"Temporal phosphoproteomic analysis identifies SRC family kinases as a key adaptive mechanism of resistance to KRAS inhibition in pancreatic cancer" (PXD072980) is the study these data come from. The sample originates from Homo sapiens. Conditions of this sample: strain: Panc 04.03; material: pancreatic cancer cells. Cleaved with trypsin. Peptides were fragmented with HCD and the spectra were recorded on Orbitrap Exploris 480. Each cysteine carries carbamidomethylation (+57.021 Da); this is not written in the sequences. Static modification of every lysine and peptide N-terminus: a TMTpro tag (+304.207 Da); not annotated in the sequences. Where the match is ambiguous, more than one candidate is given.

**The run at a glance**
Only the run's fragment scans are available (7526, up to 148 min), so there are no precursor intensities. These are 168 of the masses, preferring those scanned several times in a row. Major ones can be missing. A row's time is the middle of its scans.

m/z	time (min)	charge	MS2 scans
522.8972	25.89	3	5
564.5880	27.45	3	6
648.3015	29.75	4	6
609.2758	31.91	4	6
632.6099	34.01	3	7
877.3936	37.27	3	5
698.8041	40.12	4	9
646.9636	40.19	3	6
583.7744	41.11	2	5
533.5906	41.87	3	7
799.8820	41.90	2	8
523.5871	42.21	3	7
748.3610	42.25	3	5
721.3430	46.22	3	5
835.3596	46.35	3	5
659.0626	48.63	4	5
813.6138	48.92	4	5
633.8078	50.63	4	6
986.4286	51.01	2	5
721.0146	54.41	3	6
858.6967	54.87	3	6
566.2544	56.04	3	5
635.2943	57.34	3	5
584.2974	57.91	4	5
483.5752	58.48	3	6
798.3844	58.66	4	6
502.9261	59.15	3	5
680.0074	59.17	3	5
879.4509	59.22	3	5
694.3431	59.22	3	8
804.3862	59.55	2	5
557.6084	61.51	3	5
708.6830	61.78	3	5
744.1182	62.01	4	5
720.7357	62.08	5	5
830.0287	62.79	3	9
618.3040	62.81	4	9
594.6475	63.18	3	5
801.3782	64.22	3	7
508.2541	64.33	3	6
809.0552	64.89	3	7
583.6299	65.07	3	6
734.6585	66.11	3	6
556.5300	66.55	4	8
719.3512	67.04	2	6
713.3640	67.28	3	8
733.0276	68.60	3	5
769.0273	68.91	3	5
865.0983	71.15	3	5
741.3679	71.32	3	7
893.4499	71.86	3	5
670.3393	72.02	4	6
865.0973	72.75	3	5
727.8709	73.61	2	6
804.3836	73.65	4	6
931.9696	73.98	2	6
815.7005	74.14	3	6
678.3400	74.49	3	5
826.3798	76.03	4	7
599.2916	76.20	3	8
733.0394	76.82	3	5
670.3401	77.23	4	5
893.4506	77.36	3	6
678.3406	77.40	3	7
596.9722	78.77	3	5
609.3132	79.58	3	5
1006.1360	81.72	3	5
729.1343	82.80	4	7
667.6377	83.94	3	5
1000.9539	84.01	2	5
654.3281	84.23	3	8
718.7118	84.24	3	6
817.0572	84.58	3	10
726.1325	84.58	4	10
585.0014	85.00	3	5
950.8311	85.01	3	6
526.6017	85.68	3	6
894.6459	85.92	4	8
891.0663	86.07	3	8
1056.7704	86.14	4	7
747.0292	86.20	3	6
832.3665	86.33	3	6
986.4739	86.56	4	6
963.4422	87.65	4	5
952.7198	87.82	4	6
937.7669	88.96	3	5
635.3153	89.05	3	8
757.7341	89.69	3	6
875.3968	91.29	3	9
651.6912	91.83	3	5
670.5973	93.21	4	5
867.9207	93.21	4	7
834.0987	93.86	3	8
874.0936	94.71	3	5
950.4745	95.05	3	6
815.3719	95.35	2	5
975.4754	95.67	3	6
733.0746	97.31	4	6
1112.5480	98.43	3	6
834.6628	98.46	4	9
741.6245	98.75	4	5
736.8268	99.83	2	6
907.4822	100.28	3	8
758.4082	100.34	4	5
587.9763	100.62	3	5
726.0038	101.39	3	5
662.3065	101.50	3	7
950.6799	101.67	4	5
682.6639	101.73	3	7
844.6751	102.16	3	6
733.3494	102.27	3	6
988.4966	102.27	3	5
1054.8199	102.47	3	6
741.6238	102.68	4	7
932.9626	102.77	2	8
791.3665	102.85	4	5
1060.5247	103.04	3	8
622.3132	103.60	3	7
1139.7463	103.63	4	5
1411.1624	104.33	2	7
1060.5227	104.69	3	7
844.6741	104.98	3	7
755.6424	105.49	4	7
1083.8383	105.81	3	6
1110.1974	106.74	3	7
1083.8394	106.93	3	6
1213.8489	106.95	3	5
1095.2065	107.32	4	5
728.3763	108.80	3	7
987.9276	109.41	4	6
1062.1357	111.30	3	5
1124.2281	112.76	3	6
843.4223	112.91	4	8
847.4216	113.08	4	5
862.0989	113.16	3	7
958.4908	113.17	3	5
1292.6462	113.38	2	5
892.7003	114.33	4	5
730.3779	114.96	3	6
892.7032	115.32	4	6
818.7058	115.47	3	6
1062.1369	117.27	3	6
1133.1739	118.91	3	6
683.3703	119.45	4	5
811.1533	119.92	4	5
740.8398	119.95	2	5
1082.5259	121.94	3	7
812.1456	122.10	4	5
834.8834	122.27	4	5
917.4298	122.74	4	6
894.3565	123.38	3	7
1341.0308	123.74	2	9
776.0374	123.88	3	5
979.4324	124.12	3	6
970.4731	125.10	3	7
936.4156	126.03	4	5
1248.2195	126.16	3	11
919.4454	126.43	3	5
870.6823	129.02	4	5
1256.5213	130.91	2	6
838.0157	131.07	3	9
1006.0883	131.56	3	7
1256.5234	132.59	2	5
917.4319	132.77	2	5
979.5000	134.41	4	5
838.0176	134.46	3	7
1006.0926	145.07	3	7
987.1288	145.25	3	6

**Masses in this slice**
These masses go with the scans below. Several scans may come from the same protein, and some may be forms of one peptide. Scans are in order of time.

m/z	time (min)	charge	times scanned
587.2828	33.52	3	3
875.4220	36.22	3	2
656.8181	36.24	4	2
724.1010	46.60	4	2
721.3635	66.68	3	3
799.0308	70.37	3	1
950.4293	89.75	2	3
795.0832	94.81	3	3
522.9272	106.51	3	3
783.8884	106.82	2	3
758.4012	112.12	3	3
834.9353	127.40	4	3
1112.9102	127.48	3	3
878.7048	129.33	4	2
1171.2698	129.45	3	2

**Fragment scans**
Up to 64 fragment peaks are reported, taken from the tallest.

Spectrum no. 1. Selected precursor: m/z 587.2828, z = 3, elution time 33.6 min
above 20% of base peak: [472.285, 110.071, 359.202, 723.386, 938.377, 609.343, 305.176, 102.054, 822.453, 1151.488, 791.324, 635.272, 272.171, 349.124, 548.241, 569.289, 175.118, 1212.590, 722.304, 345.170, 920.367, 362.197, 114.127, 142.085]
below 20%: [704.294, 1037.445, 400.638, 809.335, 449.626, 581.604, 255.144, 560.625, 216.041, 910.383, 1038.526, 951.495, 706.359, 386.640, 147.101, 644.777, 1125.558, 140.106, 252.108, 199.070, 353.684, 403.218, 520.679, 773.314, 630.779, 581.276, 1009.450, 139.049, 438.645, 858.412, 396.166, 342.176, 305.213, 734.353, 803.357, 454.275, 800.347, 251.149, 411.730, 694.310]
Leading candidate: Y(ph)SSSEVNHLSPR
Confidence in the match: 0.99
Assignments:
102.05,Imm-E
110.07,Imm-H
175.12,y1
216.04,Imm-Y(ph)
251.15,internal HL
252.11,internal NH
255.14,y2-NH3
272.17,y2
305.18,y5^2
305.21,whole tag
342.18,y3-NH3
353.68,y6-NH3^2
359.20,y3
362.20,y6^2
403.22,y7-NH3^2
411.73,y7^2
454.28,y4-H2O
472.29,y4
548.24,b1
581.28,parent-H2O^3
581.60,parent-NH3^3
609.34,y5
635.27,b2
644.78,b8^2
694.31,a3
704.29,b3-H2O
706.36,y6-NH3
722.30,b3
723.39,y6
791.32,b4-H2O
809.34,b4
822.45,y7
910.38,a5
920.37,b5-H2O
938.38,b5
951.50,y8
1009.45,a6
1037.45,b6
1038.53,y9
1125.56,y10
1151.49,b7
1212.59,y11

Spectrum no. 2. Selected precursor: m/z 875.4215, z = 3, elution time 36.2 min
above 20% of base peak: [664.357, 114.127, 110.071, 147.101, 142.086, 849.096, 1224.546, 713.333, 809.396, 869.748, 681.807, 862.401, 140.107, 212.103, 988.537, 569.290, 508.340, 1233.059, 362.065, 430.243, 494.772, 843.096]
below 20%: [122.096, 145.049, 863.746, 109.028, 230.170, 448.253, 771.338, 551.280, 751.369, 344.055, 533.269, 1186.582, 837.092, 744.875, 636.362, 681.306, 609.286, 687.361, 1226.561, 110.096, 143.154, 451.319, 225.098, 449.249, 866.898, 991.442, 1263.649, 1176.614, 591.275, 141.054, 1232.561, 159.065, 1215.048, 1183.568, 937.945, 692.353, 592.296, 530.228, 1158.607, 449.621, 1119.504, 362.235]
Leading candidate: GSSQPNLSTSHSEQEY(ph)GK
Confidence in the match: 0.99
Assignments:
110.07,Imm-H
362.24,b1
451.32,y1
508.34,y2
636.36,a4
664.36,b4
681.31,y8^2
751.37,y3
862.40,y4-H2O
869.75,parent-NH3^3
988.54,b7
991.44,y5-NH3
1119.50,y6-H2O
1158.61,b9-H2O
1176.61,b9
1224.55,y7
1263.65,b10

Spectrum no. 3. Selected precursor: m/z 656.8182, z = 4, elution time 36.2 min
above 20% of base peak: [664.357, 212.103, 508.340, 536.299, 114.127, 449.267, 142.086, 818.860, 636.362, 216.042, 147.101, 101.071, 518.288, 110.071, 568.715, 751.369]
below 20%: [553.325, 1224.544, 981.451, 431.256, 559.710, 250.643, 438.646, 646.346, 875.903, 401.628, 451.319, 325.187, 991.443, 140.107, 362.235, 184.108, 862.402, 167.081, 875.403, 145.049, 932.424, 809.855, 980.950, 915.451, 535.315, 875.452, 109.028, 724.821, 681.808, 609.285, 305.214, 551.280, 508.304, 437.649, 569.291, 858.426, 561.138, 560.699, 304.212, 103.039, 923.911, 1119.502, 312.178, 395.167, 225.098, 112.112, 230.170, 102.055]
Same neutral mass as scan 2, at another charge and at about the same time. The peaks in common include scan 2's b1, b4, y1, y2, y3 and y7.
Leading candidate: GSSQPNLSTSHSEQEY(ph)GK
Confidence in the match: 0.99
Assignments:
101.07,Imm-Q
102.06,Imm-E
110.07,Imm-H
184.11,internal PN-CO
212.10,internal PN
216.04,Imm-Y(ph)
225.10,internal SH
305.21,whole tag
325.19,internal PNL
362.24,b1
431.26,b2-H2O
449.27,b2
451.32,y1
508.30,a3
508.34,y2
518.29,b3-H2O
536.30,b3
636.36,a4
646.35,b4-H2O
664.36,b4
724.82,y9^2
751.37,y3
809.86,y11-H2O^2
818.86,y11^2
858.43,b6-NH3
862.40,y4-H2O
875.40,y12^2
875.45,b6
875.90,y12^2 iso1
923.91,y13-NH3^2
932.42,y13^2
980.95,y14^2
981.45,y14^2 iso1
991.44,y5-NH3
1119.50,y6-H2O
1224.54,y7

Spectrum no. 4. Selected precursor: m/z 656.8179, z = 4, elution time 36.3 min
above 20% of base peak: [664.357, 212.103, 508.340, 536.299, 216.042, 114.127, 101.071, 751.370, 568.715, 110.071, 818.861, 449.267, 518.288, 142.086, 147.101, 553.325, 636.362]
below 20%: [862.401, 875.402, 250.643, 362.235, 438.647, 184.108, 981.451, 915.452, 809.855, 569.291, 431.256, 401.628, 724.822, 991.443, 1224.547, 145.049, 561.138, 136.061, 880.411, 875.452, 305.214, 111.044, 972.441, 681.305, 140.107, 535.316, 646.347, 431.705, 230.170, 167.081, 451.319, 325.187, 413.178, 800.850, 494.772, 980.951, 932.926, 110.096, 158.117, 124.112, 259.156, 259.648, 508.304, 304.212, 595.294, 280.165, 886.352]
The same neutral mass as scan 2, at another charge and at about the same time. Shared peaks include that scan's b1, b4, y1, y2, y3, y7 and y8^2.
Leading candidate: GSSQPNLSTSHSEQEY(ph)GK
Confidence in the match: 0.99
Assignments:
101.07,Imm-Q
110.07,Imm-H
184.11,internal PN-CO
212.10,internal PN
216.04,Imm-Y(ph)
305.21,whole tag
325.19,internal PNL
362.24,b1
413.18,internal STSH
431.26,b2-H2O
431.71,y4-H2O^2
449.27,b2
451.32,y1
508.30,a3
508.34,y2
518.29,b3-H2O
536.30,b3
636.36,a4
646.35,b4-H2O
664.36,b4
681.31,y8^2
724.82,y9^2
751.37,y3
809.86,y11-H2O^2
818.86,y11^2
862.40,y4-H2O
875.40,y12^2
875.45,b6
880.41,y4
972.44,y14-NH3^2
980.95,y14^2
981.45,y14^2 iso1
991.44,y5-NH3
1224.55,y7

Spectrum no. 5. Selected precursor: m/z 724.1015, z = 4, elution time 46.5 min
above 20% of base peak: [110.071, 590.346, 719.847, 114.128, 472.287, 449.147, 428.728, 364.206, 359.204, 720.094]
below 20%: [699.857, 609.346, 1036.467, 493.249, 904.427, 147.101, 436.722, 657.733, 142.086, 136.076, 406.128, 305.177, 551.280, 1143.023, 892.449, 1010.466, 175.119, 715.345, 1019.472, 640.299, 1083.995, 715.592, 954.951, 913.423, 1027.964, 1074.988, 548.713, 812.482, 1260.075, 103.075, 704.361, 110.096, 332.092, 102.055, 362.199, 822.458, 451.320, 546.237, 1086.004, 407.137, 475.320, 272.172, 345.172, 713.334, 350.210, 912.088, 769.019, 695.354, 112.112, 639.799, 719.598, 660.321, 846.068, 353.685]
Relative to scan 1, this peptide measures about 1133.55 Da heavier. Recurring here: that scan's y1, y2, y3, y4, y5, y5^2, y6^2 and y7.
Leading candidate: AVDHEETPVRY(ph)SSSEVNHLSPR
Confidence in the match: 0.98
Assignments:
102.06,Imm-E
110.07,Imm-H
136.08,Imm-Y
175.12,y1
272.17,y2
305.18,y5^2
353.69,y6-NH3^2
359.20,y3
362.20,y6^2
364.21,b4^2
428.73,b5^2
472.29,y4
475.32,b2
493.25,b6^2
590.35,b3
609.35,y5
719.60,parent-H2O^4
719.85,parent-NH3^4
720.09,parent-NH3^4 iso1
822.46,y7
904.43,y15^2
954.95,y16^2
1010.47,y17-H2O^2
1019.47,y17^2
1027.96,b15-NH3^2
1036.47,b15^2
1074.99,y18-H2O^2
1084.00,y18^2
1086.00,b16^2
1143.02,b17^2

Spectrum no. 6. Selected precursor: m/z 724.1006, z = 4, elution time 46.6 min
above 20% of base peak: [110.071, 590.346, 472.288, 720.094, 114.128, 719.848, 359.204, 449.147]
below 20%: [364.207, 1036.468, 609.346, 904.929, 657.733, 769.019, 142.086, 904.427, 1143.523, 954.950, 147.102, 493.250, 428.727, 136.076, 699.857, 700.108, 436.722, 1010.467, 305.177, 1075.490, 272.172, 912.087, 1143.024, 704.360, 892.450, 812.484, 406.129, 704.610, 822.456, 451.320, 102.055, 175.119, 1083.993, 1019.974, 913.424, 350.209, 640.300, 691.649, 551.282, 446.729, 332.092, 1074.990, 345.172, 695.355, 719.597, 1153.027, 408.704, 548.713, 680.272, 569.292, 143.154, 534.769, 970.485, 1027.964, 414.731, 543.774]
Same precursor as scan 5 and at about the same time. The peaks in common include scan 5's y3, y4, y5, y5^2, y7, y15^2, y16^2 and y18^2.
Leading candidate: AVDHEETPVRY(ph)SSSEVNHLSPR
Confidence in the match: 0.95
Assignments:
102.06,Imm-E
110.07,Imm-H
136.08,Imm-Y
175.12,y1
272.17,y2
305.18,y5^2
359.20,y3
364.21,b4^2
428.73,b5^2
472.29,y4
493.25,b6^2
534.77,b7-H2O^2
543.77,b7^2
590.35,b3
609.35,y5
719.60,parent-H2O^4
719.85,parent-NH3^4
720.09,parent-NH3^4 iso1
822.46,y7
904.43,y15^2
904.93,y15^2 iso1
954.95,y16^2
1010.47,y17-H2O^2
1027.96,b15-NH3^2
1036.47,b15^2
1074.99,y18-H2O^2
1075.49,y18-NH3^2
1083.99,y18^2
1143.02,b17^2
1143.52,y19-H2O^2

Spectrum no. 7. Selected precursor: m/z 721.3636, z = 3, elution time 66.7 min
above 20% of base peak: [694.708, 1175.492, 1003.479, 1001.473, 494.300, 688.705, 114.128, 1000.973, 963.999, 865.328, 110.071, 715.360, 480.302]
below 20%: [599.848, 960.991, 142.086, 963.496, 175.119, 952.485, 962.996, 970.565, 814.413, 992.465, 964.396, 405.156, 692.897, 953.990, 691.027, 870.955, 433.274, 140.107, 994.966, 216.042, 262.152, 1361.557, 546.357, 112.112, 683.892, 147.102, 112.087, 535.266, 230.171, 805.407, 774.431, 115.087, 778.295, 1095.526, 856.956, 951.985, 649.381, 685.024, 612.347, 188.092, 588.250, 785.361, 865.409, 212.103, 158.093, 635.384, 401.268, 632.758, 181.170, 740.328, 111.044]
Leading candidate: QLVRGEPNVSY(ph)ICSR
Confidence in the match: 0.99
Assignments:
112.09,Imm-R-NH3
158.09,y1-NH3
175.12,y1
216.04,Imm-Y(ph)
262.15,y2
401.27,b4^2
405.16,y3-NH3
433.27,b1
494.30,b6^2
535.27,y4
546.36,b2
588.25,y9^2
599.85,b8^2
649.38,b9^2
683.89,b10-H2O^2
688.71,parent-H3PO4^3
692.90,b10^2
715.36,parent-H2O^3
778.30,y5
805.41,b11-H2O^2
814.41,b11^2
865.33,y6
865.41,y14^2
870.96,b12^2
964.40,y7
970.57,b6-NH3
1175.49,y9
1361.56,y11

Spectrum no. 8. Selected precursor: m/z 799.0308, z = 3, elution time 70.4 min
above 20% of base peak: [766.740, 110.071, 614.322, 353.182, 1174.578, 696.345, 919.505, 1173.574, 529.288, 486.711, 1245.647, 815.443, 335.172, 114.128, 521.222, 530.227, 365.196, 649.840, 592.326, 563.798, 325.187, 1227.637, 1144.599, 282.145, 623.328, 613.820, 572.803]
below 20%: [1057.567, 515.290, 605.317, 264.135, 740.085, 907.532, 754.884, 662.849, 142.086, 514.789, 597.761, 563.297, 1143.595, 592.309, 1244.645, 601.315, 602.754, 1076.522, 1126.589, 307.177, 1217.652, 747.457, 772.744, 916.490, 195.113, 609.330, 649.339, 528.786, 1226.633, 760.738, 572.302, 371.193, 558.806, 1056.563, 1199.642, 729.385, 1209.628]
Leading candidate: GTEHY(ph)SYPCTPTTMLPR
Confidence in the match: 0.99
Assignments:
110.07,Imm-H
365.20,b4^2
486.71,b5^2
521.22,b6-H2O^2
530.23,b6^2
592.33,b3
602.75,b7-H2O^2
729.39,b4
815.44,y7
916.49,y8
1076.52,y9
1173.57,y10
1174.58,y10 iso1

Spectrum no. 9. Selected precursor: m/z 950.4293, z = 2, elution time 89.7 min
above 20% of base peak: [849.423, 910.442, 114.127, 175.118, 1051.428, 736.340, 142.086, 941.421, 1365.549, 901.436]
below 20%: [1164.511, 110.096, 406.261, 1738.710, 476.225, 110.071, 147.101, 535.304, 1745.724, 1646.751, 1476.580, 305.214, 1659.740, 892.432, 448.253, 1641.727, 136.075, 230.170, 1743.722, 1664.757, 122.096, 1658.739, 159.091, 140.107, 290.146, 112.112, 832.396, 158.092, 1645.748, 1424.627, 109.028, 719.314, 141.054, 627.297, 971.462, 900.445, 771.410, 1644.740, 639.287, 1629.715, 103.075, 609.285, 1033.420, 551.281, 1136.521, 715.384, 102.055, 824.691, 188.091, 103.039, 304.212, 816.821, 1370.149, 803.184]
Leading candidate: TEGTY(ph)DLPYWDR
Confidence in the match: 0.99
Assignments:
102.06,Imm-E
136.08,Imm-Y
158.09,y1-NH3
159.09,Imm-W
175.12,y1
290.15,y2
305.21,whole tag
406.26,b1
476.23,y3
535.30,b2
639.29,y4
719.31,y5-NH3
736.34,y5
832.40,y6-NH3
849.42,y6
901.44,parent-H3PO4^2
941.42,parent-H2O^2
1033.42,b6-H2O
1051.43,b6
1136.52,a7
1164.51,b7
1365.55,y10
1424.63,b9
1476.58,y11-H2O

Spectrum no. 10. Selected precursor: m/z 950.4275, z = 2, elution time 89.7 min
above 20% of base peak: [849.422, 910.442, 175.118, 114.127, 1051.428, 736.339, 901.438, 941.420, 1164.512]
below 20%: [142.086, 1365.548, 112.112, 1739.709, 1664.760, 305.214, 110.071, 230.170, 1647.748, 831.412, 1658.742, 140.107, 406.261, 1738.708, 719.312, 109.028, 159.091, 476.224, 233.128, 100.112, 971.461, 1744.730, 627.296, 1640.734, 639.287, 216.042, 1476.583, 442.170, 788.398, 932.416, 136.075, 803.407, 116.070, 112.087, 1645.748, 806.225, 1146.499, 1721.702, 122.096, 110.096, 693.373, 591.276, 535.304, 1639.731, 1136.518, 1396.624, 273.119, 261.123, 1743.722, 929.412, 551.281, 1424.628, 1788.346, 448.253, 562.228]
Same precursor as scan 9 and at about the same time. Shared peaks include that scan's b7, b9, y1, y3, y4, y5, y6 and y10.
Leading candidate: TEGTY(ph)DLPYWDR
Confidence in the match: 0.99
Assignments:
112.09,Imm-R-NH3
136.08,Imm-Y
159.09,Imm-W
175.12,y1
216.04,Imm-Y(ph)
233.13,internal PY-CO
261.12,internal PY
273.12,y2-NH3
305.21,whole tag
406.26,b1
476.22,y3
535.30,b2
562.23,internal PYWD
639.29,y4
693.37,b4
719.31,y5-NH3
736.34,y5
831.41,y6-H2O
849.42,y6
901.44,parent-H3PO4^2
941.42,parent-H2O^2
1051.43,b6
1136.52,a7
1146.50,b7-H2O
1164.51,b7
1365.55,y10
1396.62,a9
1424.63,b9
1476.58,y11-H2O

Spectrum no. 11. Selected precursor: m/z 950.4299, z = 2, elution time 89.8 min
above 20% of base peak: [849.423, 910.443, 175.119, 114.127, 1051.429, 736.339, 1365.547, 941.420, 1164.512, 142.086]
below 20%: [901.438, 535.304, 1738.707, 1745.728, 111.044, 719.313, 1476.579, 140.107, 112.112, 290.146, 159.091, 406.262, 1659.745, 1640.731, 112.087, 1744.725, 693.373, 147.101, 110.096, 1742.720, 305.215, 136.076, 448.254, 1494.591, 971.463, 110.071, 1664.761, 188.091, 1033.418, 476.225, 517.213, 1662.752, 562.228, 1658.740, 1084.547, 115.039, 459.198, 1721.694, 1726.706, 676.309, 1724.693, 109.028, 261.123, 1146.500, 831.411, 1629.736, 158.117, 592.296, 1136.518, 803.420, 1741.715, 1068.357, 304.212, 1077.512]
Same precursor as scan 9 and at about the same time. Recurring here: scan 9's b6, b7, y1, y2, y3, y5, y6 and y10.
Leading candidate: TEGTY(ph)DLPYWDR
Confidence in the match: 0.99
Assignments:
112.09,Imm-R-NH3
136.08,Imm-Y
159.09,Imm-W
175.12,y1
261.12,internal PY
290.15,y2
305.22,whole tag
406.26,b1
459.20,y3-NH3
476.23,y3
535.30,b2
562.23,internal PYWD
693.37,b4
719.31,y5-NH3
736.34,y5
831.41,y6-H2O
849.42,y6
901.44,parent-H3PO4^2
941.42,parent-H2O^2
1033.42,b6-H2O
1051.43,b6
1136.52,a7
1146.50,b7-H2O
1164.51,b7
1365.55,y10
1476.58,y11-H2O
1494.59,y11

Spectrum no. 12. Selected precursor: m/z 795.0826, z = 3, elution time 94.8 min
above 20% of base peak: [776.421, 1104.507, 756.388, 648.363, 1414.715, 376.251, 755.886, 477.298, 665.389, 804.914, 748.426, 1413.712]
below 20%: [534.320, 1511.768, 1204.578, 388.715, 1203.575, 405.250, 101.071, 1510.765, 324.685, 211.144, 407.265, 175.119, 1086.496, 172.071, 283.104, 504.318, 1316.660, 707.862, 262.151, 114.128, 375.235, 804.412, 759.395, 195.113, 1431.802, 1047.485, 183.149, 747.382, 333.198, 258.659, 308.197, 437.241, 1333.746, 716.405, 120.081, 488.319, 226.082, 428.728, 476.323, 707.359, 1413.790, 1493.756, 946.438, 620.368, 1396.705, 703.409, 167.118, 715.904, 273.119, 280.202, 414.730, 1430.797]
Leading candidate: ATGNQPPPLVGTY(ph)NTLLSR
Confidence in the match: 0.99
Assignments:
101.07,Imm-Q
167.12,internal PP-CO
172.07,internal GN
175.12,y1
183.15,internal PL-CO
195.11,internal PP
211.14,internal PL
262.15,y2
273.12,internal TGN
308.20,internal PPL
375.24,y3
376.25,b1
405.25,internal PPPL
407.27,internal PPLV
477.30,b2
488.32,y4
504.32,internal PPPLV
534.32,b3
620.37,a4
648.36,b4
703.41,y6
707.36,y12^2
707.86,y12^2 iso1
748.43,a5
755.89,y13^2
756.39,y13^2 iso1
759.40,b5-NH3
776.42,b5
804.41,y14^2
946.44,y7
1047.49,y8
1086.50,y9-H2O
1104.51,y9
1203.58,y10
1204.58,y10 iso1
1316.66,y11
1413.71,y12
1414.72,y12 iso1
1510.77,y13
1511.77,y13 iso1

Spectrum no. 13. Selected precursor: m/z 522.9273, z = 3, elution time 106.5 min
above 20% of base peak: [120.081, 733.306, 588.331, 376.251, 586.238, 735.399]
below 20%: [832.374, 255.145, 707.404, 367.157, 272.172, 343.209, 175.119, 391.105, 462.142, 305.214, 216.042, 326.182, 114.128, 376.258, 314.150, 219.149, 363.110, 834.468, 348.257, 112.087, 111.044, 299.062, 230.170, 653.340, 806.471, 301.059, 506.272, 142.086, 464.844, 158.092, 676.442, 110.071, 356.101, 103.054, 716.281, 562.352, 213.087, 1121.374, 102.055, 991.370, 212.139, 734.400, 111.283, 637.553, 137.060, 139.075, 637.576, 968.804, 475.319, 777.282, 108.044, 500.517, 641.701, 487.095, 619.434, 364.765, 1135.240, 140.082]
Leading candidate: APDFVFY(ph)APR
Confidence in the match: 0.99
Assignments:
112.09,Imm-R-NH3
120.08,Imm-F
158.09,y1-NH3
175.12,y1
213.09,internal PD
216.04,Imm-Y(ph)
255.15,y2-NH3
272.17,y2
305.21,whole tag
326.18,y3-NH3
343.21,y3
348.26,a1
363.11,internal FY(ph)-CO
367.16,y5^2
376.25,b1
391.11,internal FY(ph)
462.14,internal FY(ph)A
586.24,y4
588.33,b3
707.40,a4
716.28,y5-NH3
733.31,y5
735.40,b4
806.47,a5
832.37,y6
834.47,b5

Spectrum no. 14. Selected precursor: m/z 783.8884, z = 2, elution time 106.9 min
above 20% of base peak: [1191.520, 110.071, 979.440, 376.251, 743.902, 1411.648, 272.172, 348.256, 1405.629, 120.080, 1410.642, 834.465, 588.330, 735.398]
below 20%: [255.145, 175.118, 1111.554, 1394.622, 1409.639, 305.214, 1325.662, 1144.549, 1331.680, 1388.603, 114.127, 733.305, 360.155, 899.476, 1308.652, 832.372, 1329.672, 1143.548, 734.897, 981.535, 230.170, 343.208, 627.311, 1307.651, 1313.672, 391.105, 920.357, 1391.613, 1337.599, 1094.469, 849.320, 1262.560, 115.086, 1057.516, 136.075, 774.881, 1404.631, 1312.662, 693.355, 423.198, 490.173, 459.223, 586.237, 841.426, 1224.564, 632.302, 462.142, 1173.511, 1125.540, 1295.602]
Same neutral mass as scan 13, at another charge and at about the same time. Shared peaks include that scan's b4, b5, y1, y2, y3, y4, y5 and y6.
Leading candidate: APDFVFY(ph)APR
Confidence in the match: 0.99
Assignments:
120.08,Imm-F
136.08,Imm-Y
175.12,y1
255.15,y2-NH3
272.17,y2
305.21,whole tag
343.21,y3
348.26,a1
360.16,internal PDF
376.25,b1
391.11,internal FY(ph)
459.22,internal PDFV
462.14,internal FY(ph)A
490.17,internal VFY(ph)
586.24,y4
588.33,b3
733.31,y5
734.90,parent-H3PO4^2
735.40,b4
774.88,parent-H2O^2
832.37,y6
834.47,b5
849.32,internal PDFVFY(ph)
979.44,y7
981.54,b6
1094.47,y8
1173.51,y9-H2O
1191.52,y9
1224.56,b7
1295.60,b8

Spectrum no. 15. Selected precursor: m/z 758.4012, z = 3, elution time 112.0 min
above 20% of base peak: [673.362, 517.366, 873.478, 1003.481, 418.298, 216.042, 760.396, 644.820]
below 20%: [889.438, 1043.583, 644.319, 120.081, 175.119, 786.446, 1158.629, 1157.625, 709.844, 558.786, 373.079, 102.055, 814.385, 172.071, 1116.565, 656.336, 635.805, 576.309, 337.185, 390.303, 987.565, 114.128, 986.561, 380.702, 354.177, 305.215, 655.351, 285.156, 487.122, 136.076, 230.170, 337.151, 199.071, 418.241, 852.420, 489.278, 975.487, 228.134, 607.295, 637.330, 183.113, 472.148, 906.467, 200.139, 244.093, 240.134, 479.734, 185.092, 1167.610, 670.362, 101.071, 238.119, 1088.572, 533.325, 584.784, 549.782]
Leading candidate: LVY(ph)ENINGLSIPSASGVR
Confidence in the match: 0.99
Assignments:
102.06,Imm-E
136.08,Imm-Y
172.07,internal NG
175.12,y1
185.09,internal PS
200.14,internal NI-CO
216.04,Imm-Y(ph)
228.13,internal NI
244.09,internal EN
285.16,internal ING
305.22,whole tag
337.19,y7^2
373.08,internal Y(ph)E
390.30,a1
418.24,y4
418.30,b1
472.15,internal VY(ph)E
487.12,internal Y(ph)EN
489.28,y5
517.37,b2
576.31,y6
655.35,y7-H2O
656.34,y7-NH3
673.36,y7
760.40,b3
786.45,y8
873.48,y9
889.44,b4
975.49,a5
986.56,y10
987.57,y10 iso1
1003.48,b5
1043.58,y11
1088.57,a6
1116.57,b6
1157.63,y12
1158.63,y12 iso1

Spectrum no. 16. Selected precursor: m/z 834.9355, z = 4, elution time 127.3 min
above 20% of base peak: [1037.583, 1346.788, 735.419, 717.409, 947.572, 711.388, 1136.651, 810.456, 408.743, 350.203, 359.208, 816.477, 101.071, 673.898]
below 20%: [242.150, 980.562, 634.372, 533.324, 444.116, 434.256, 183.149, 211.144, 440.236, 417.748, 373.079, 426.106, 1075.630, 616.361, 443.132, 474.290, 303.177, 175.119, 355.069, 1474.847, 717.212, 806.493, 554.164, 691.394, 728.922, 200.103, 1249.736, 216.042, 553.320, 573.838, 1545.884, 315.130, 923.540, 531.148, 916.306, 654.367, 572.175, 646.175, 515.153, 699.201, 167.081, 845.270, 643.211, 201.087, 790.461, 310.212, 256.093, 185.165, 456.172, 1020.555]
Leading candidate: EVTTVLQADSAEY(ph)AQPLVGGIVGTLHQR
Confidence in the match: 0.90
Alternatives: EVTTVLQADS(ph)AEYAQPLVGGIVGTLHQR 0.10
These differ only in where the modification sits.
Assignments (top candidate):
101.07,Imm-Q
175.12,y1
183.15,internal PL-CO
200.10,internal QA
201.09,internal AE
211.14,internal PL
216.04,Imm-Y(ph)
242.15,internal LQ
303.18,y2
310.21,internal PLV
315.13,internal QAD
355.07,internal EY(ph)-H2O
373.08,internal EY(ph)
426.11,internal AEY(ph)-H2O
434.26,b1
440.24,y3
443.13,internal Y(ph)AQ
444.12,internal AEY(ph)
515.15,internal AEY(ph)A
531.15,internal SAEY(ph)
533.32,b2
553.32,y4
572.18,internal EY(ph)AQ
616.36,b3-H2O
634.37,b3
654.37,y5
673.90,y13^2
711.39,y6
717.41,b4-H2O
728.92,y14-H2O^2
735.42,b4
810.46,y7
816.48,b5-H2O
923.54,y8
947.57,b6
980.56,y9
1020.56,y10-NH3
1037.58,y10
1075.63,b7
1136.65,y11
1249.74,y12
1346.79,y13
1474.85,y14
1545.88,y15

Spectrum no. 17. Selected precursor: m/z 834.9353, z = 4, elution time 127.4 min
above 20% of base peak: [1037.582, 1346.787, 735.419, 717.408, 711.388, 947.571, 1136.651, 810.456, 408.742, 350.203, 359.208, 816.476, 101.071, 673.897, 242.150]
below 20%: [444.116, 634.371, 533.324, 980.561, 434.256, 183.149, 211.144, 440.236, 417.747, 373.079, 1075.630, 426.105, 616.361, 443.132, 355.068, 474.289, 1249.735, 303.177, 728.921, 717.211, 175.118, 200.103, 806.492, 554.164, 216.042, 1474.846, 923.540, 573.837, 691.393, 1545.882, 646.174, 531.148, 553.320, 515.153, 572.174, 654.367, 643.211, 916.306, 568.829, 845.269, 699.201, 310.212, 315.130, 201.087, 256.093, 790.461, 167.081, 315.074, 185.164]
Same precursor as scan 16 and at about the same time. Recurring here: scan 16's y9, y10, y11, y12, y13, y13^2, y14 and y15.
Leading candidate: EVTTVLQADSAEY(ph)AQPLVGGIVGTLHQR
Confidence in the match: 0.90
Alternatives: EVTTVLQADS(ph)AEYAQPLVGGIVGTLHQR 0.10
These differ only in where the modification sits.
Assignments (top candidate):
101.07,Imm-Q
175.12,y1
183.15,internal PL-CO
200.10,internal QA
201.09,internal AE
211.14,internal PL
216.04,Imm-Y(ph)
242.15,internal LQ
303.18,y2
310.21,internal PLV
315.07,internal Y(ph)A
315.13,internal QAD
355.07,internal EY(ph)-H2O
373.08,internal EY(ph)
426.11,internal AEY(ph)-H2O
434.26,b1
440.24,y3
443.13,internal Y(ph)AQ
444.12,internal AEY(ph)
515.15,internal AEY(ph)A
531.15,internal SAEY(ph)
533.32,b2
553.32,y4
568.83,y11^2
572.17,internal EY(ph)AQ
616.36,b3-H2O
634.37,b3
654.37,y5
673.90,y13^2
711.39,y6
717.41,b4-H2O
728.92,y14-H2O^2
735.42,b4
810.46,y7
816.48,b5-H2O
923.54,y8
947.57,b6
980.56,y9
1037.58,y10
1075.63,b7
1136.65,y11
1249.74,y12
1346.79,y13
1474.85,y14
1545.88,y15

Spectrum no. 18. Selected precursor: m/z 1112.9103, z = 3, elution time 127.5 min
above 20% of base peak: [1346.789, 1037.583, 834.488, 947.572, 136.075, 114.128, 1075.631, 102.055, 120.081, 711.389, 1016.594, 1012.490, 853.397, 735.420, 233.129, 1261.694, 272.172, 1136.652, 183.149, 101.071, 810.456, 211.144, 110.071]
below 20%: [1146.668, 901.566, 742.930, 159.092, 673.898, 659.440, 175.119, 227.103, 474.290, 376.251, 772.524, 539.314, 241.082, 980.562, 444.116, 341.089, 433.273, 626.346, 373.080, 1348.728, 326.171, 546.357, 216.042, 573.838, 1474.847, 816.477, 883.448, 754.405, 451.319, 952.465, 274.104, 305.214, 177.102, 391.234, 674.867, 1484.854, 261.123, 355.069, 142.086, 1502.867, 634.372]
The same neutral mass as scan 17, at another charge and at about the same time. Shared peaks include that scan's y6, y7, y9, y10, y11, y13, y13^2 and y14.
Leading candidate: EVTTVLQADSAEY(ph)AQPLVGGIVGTLHQR
Confidence in the match: 0.98
Assignments:
101.07,Imm-Q
102.06,Imm-E
110.07,Imm-H
136.08,Imm-Y
175.12,y1
183.15,internal PL-CO
211.14,internal PL
216.04,Imm-Y(ph)
274.10,internal ADS
305.21,whole tag
355.07,internal EY(ph)-H2O
373.08,internal EY(ph)
444.12,internal AEY(ph)
634.37,b3
673.90,y13^2
711.39,y6
735.42,b4
810.46,y7
816.48,b5-H2O
834.49,b5
947.57,b6
980.56,y9
1037.58,y10
1075.63,b7
1136.65,y11
1146.67,b8
1261.69,b9
1346.79,y13
1348.73,b10
1474.85,y14

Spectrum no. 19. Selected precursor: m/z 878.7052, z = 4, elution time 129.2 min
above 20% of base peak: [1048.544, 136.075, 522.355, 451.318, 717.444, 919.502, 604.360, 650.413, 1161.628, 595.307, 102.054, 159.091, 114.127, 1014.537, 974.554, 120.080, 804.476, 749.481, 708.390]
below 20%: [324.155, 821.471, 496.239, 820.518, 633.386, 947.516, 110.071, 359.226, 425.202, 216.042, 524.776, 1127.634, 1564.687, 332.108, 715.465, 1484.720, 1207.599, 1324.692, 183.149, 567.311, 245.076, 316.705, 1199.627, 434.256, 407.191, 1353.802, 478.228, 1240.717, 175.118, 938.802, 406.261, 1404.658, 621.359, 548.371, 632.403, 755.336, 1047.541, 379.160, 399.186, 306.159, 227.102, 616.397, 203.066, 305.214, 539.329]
Leading candidate: EGILSDEIYCPPET(ph)AVLLGSYAVQAK
Confidence in the match: 0.55
Alternatives: EGILSDEIY(ph)CPPETAVLLGSYAVQAK 0.40
These differ only in where the modification sits.
Assignments (top candidate):
102.05,Imm-E
136.08,Imm-Y
203.07,internal SD
227.10,internal PE
245.08,internal DE
305.21,whole tag
324.16,internal PPE
332.11,internal SDE
379.16,internal GSYA
406.26,a1
434.26,b1
451.32,y1
522.36,y2
604.36,b3
632.40,y3-H2O
633.39,y3-NH3
650.41,y3
717.44,b4
749.48,y4
804.48,b5
820.52,y5
919.50,b6
1014.54,y16^2
1048.54,b7
1127.63,y8
1161.63,b8
1240.72,y9
1324.69,b9
1353.80,y10
1484.72,b10

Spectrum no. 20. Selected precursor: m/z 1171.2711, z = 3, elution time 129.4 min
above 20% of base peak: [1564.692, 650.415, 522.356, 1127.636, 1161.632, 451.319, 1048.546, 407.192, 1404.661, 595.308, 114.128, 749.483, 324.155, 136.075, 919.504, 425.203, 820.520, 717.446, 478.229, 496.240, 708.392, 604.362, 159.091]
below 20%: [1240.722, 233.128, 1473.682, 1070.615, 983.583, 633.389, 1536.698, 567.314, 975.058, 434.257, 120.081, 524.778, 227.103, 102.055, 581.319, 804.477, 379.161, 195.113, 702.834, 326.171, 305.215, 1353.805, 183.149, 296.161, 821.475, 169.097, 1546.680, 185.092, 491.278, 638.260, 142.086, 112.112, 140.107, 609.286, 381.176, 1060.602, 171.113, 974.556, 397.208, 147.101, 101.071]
Leading candidate: EGILSDEIY(ph)CPPETAVLLGSYAVQAK
Confidence in the match: 0.99
Assignments:
101.07,Imm-Q
102.06,Imm-E
136.08,Imm-Y
171.11,internal GI
195.11,internal PP
227.10,internal PE
305.22,whole tag
324.16,internal PPE
379.16,internal GSYA
425.20,internal PPET
434.26,b1
451.32,y1
491.28,b2
496.24,internal PPETA
522.36,y2
595.31,internal PPETAV
604.36,b3
633.39,y3-NH3
650.42,y3
717.45,b4
749.48,y4
804.48,b5
820.52,y5
919.50,b6
974.56,y16^2
975.06,y16^2 iso1
983.58,y6
1048.55,b7
1070.62,y7
1127.64,y8
1161.63,b8
1240.72,y9
1353.81,y10
1404.66,b9
1536.70,a10
1546.68,b10-H2O
1564.69,b10

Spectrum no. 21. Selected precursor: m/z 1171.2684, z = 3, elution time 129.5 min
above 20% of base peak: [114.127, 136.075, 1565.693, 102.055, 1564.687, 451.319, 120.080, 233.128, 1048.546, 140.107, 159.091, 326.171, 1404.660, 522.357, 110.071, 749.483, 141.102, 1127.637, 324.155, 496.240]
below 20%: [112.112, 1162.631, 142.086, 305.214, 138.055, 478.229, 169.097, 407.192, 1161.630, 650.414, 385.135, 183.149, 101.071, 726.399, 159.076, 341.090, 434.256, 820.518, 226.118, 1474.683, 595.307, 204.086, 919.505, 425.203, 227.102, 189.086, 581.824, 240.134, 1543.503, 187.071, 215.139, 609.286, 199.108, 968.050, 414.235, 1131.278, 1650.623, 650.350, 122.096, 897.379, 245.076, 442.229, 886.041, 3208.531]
The same precursor as scan 20 and at about the same time. Recurring here: scan 20's b9, b10, y1, y2, y3, y4, y5 and y8.
Leading candidate: EGILSDEIY(ph)CPPETAVLLGSYAVQAK
Confidence in the match: 0.90
Assignments:
101.07,Imm-Q
102.06,Imm-E
136.08,Imm-Y
305.21,whole tag
324.16,internal PPE
425.20,internal PPET
434.26,b1
451.32,y1
496.24,internal PPETA
522.36,y2
595.31,internal PPETAV
650.41,y3
749.48,y4
820.52,y5
919.51,b6
1048.55,b7
1127.64,y8
1161.63,b8
1162.63,b8 iso1
1404.66,b9
1564.69,b10
1565.69,b10 iso1

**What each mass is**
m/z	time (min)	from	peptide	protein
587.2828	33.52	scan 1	Y(ph)SSSEVNHLSPR	DCBLD2
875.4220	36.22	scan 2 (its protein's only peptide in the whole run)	GSSQPNLSTSHSEQEY(ph)GK	EPN2 (rests on one peptide)
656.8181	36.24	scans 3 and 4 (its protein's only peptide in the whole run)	GSSQPNLSTSHSEQEY(ph)GK	EPN2 (rests on one peptide)
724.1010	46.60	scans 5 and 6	AVDHEETPVRY(ph)SSSEVNHLSPR	DCBLD2
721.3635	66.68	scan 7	QLVRGEPNVSY(ph)ICSR	GSK3B (or a close relative)
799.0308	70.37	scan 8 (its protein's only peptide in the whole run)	GTEHY(ph)SYPCTPTTMLPR	DOK4 (rests on one peptide)
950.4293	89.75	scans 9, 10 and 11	TEGTY(ph)DLPYWDR	DCBLD2
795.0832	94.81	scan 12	ATGNQPPPLVGTY(ph)NTLLSR	DCBLD2
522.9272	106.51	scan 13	APDFVFY(ph)APR	EZR (or a close relative)
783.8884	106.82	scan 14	APDFVFY(ph)APR	EZR (or a close relative)
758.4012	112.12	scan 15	LVY(ph)ENINGLSIPSASGVR	FRS2
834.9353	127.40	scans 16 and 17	EVTTVLQADSAEY(ph)AQPLVGGIVGTLHQR (site uncertain)	DCBLD2
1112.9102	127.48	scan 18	EVTTVLQADSAEY(ph)AQPLVGGIVGTLHQR	DCBLD2
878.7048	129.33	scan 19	EGILSDEIYCPPET(ph)AVLLGSYAVQAK (site uncertain)	EZR
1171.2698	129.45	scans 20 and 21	EGILSDEIY(ph)CPPETAVLLGSYAVQAK	EZR

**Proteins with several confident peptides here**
- Scans 1, 5, 6, 9, 10, 11, 12, 16, 17 and 18: 5 peptides of Discoidin, CUB and LCCL domain-containing protein 2 (DCBLD2, Q96PD2). These scans cover residues 561-572, 587-636 and 703-721 of its 775 residues.
- Scans 13, 14, 19, 20 and 21: 2 peptides of Ezrin (EZR, P15311). These scans cover residues 108-133 and 264-273 of its 586 residues. 1 of the peptides could also come from a close relative.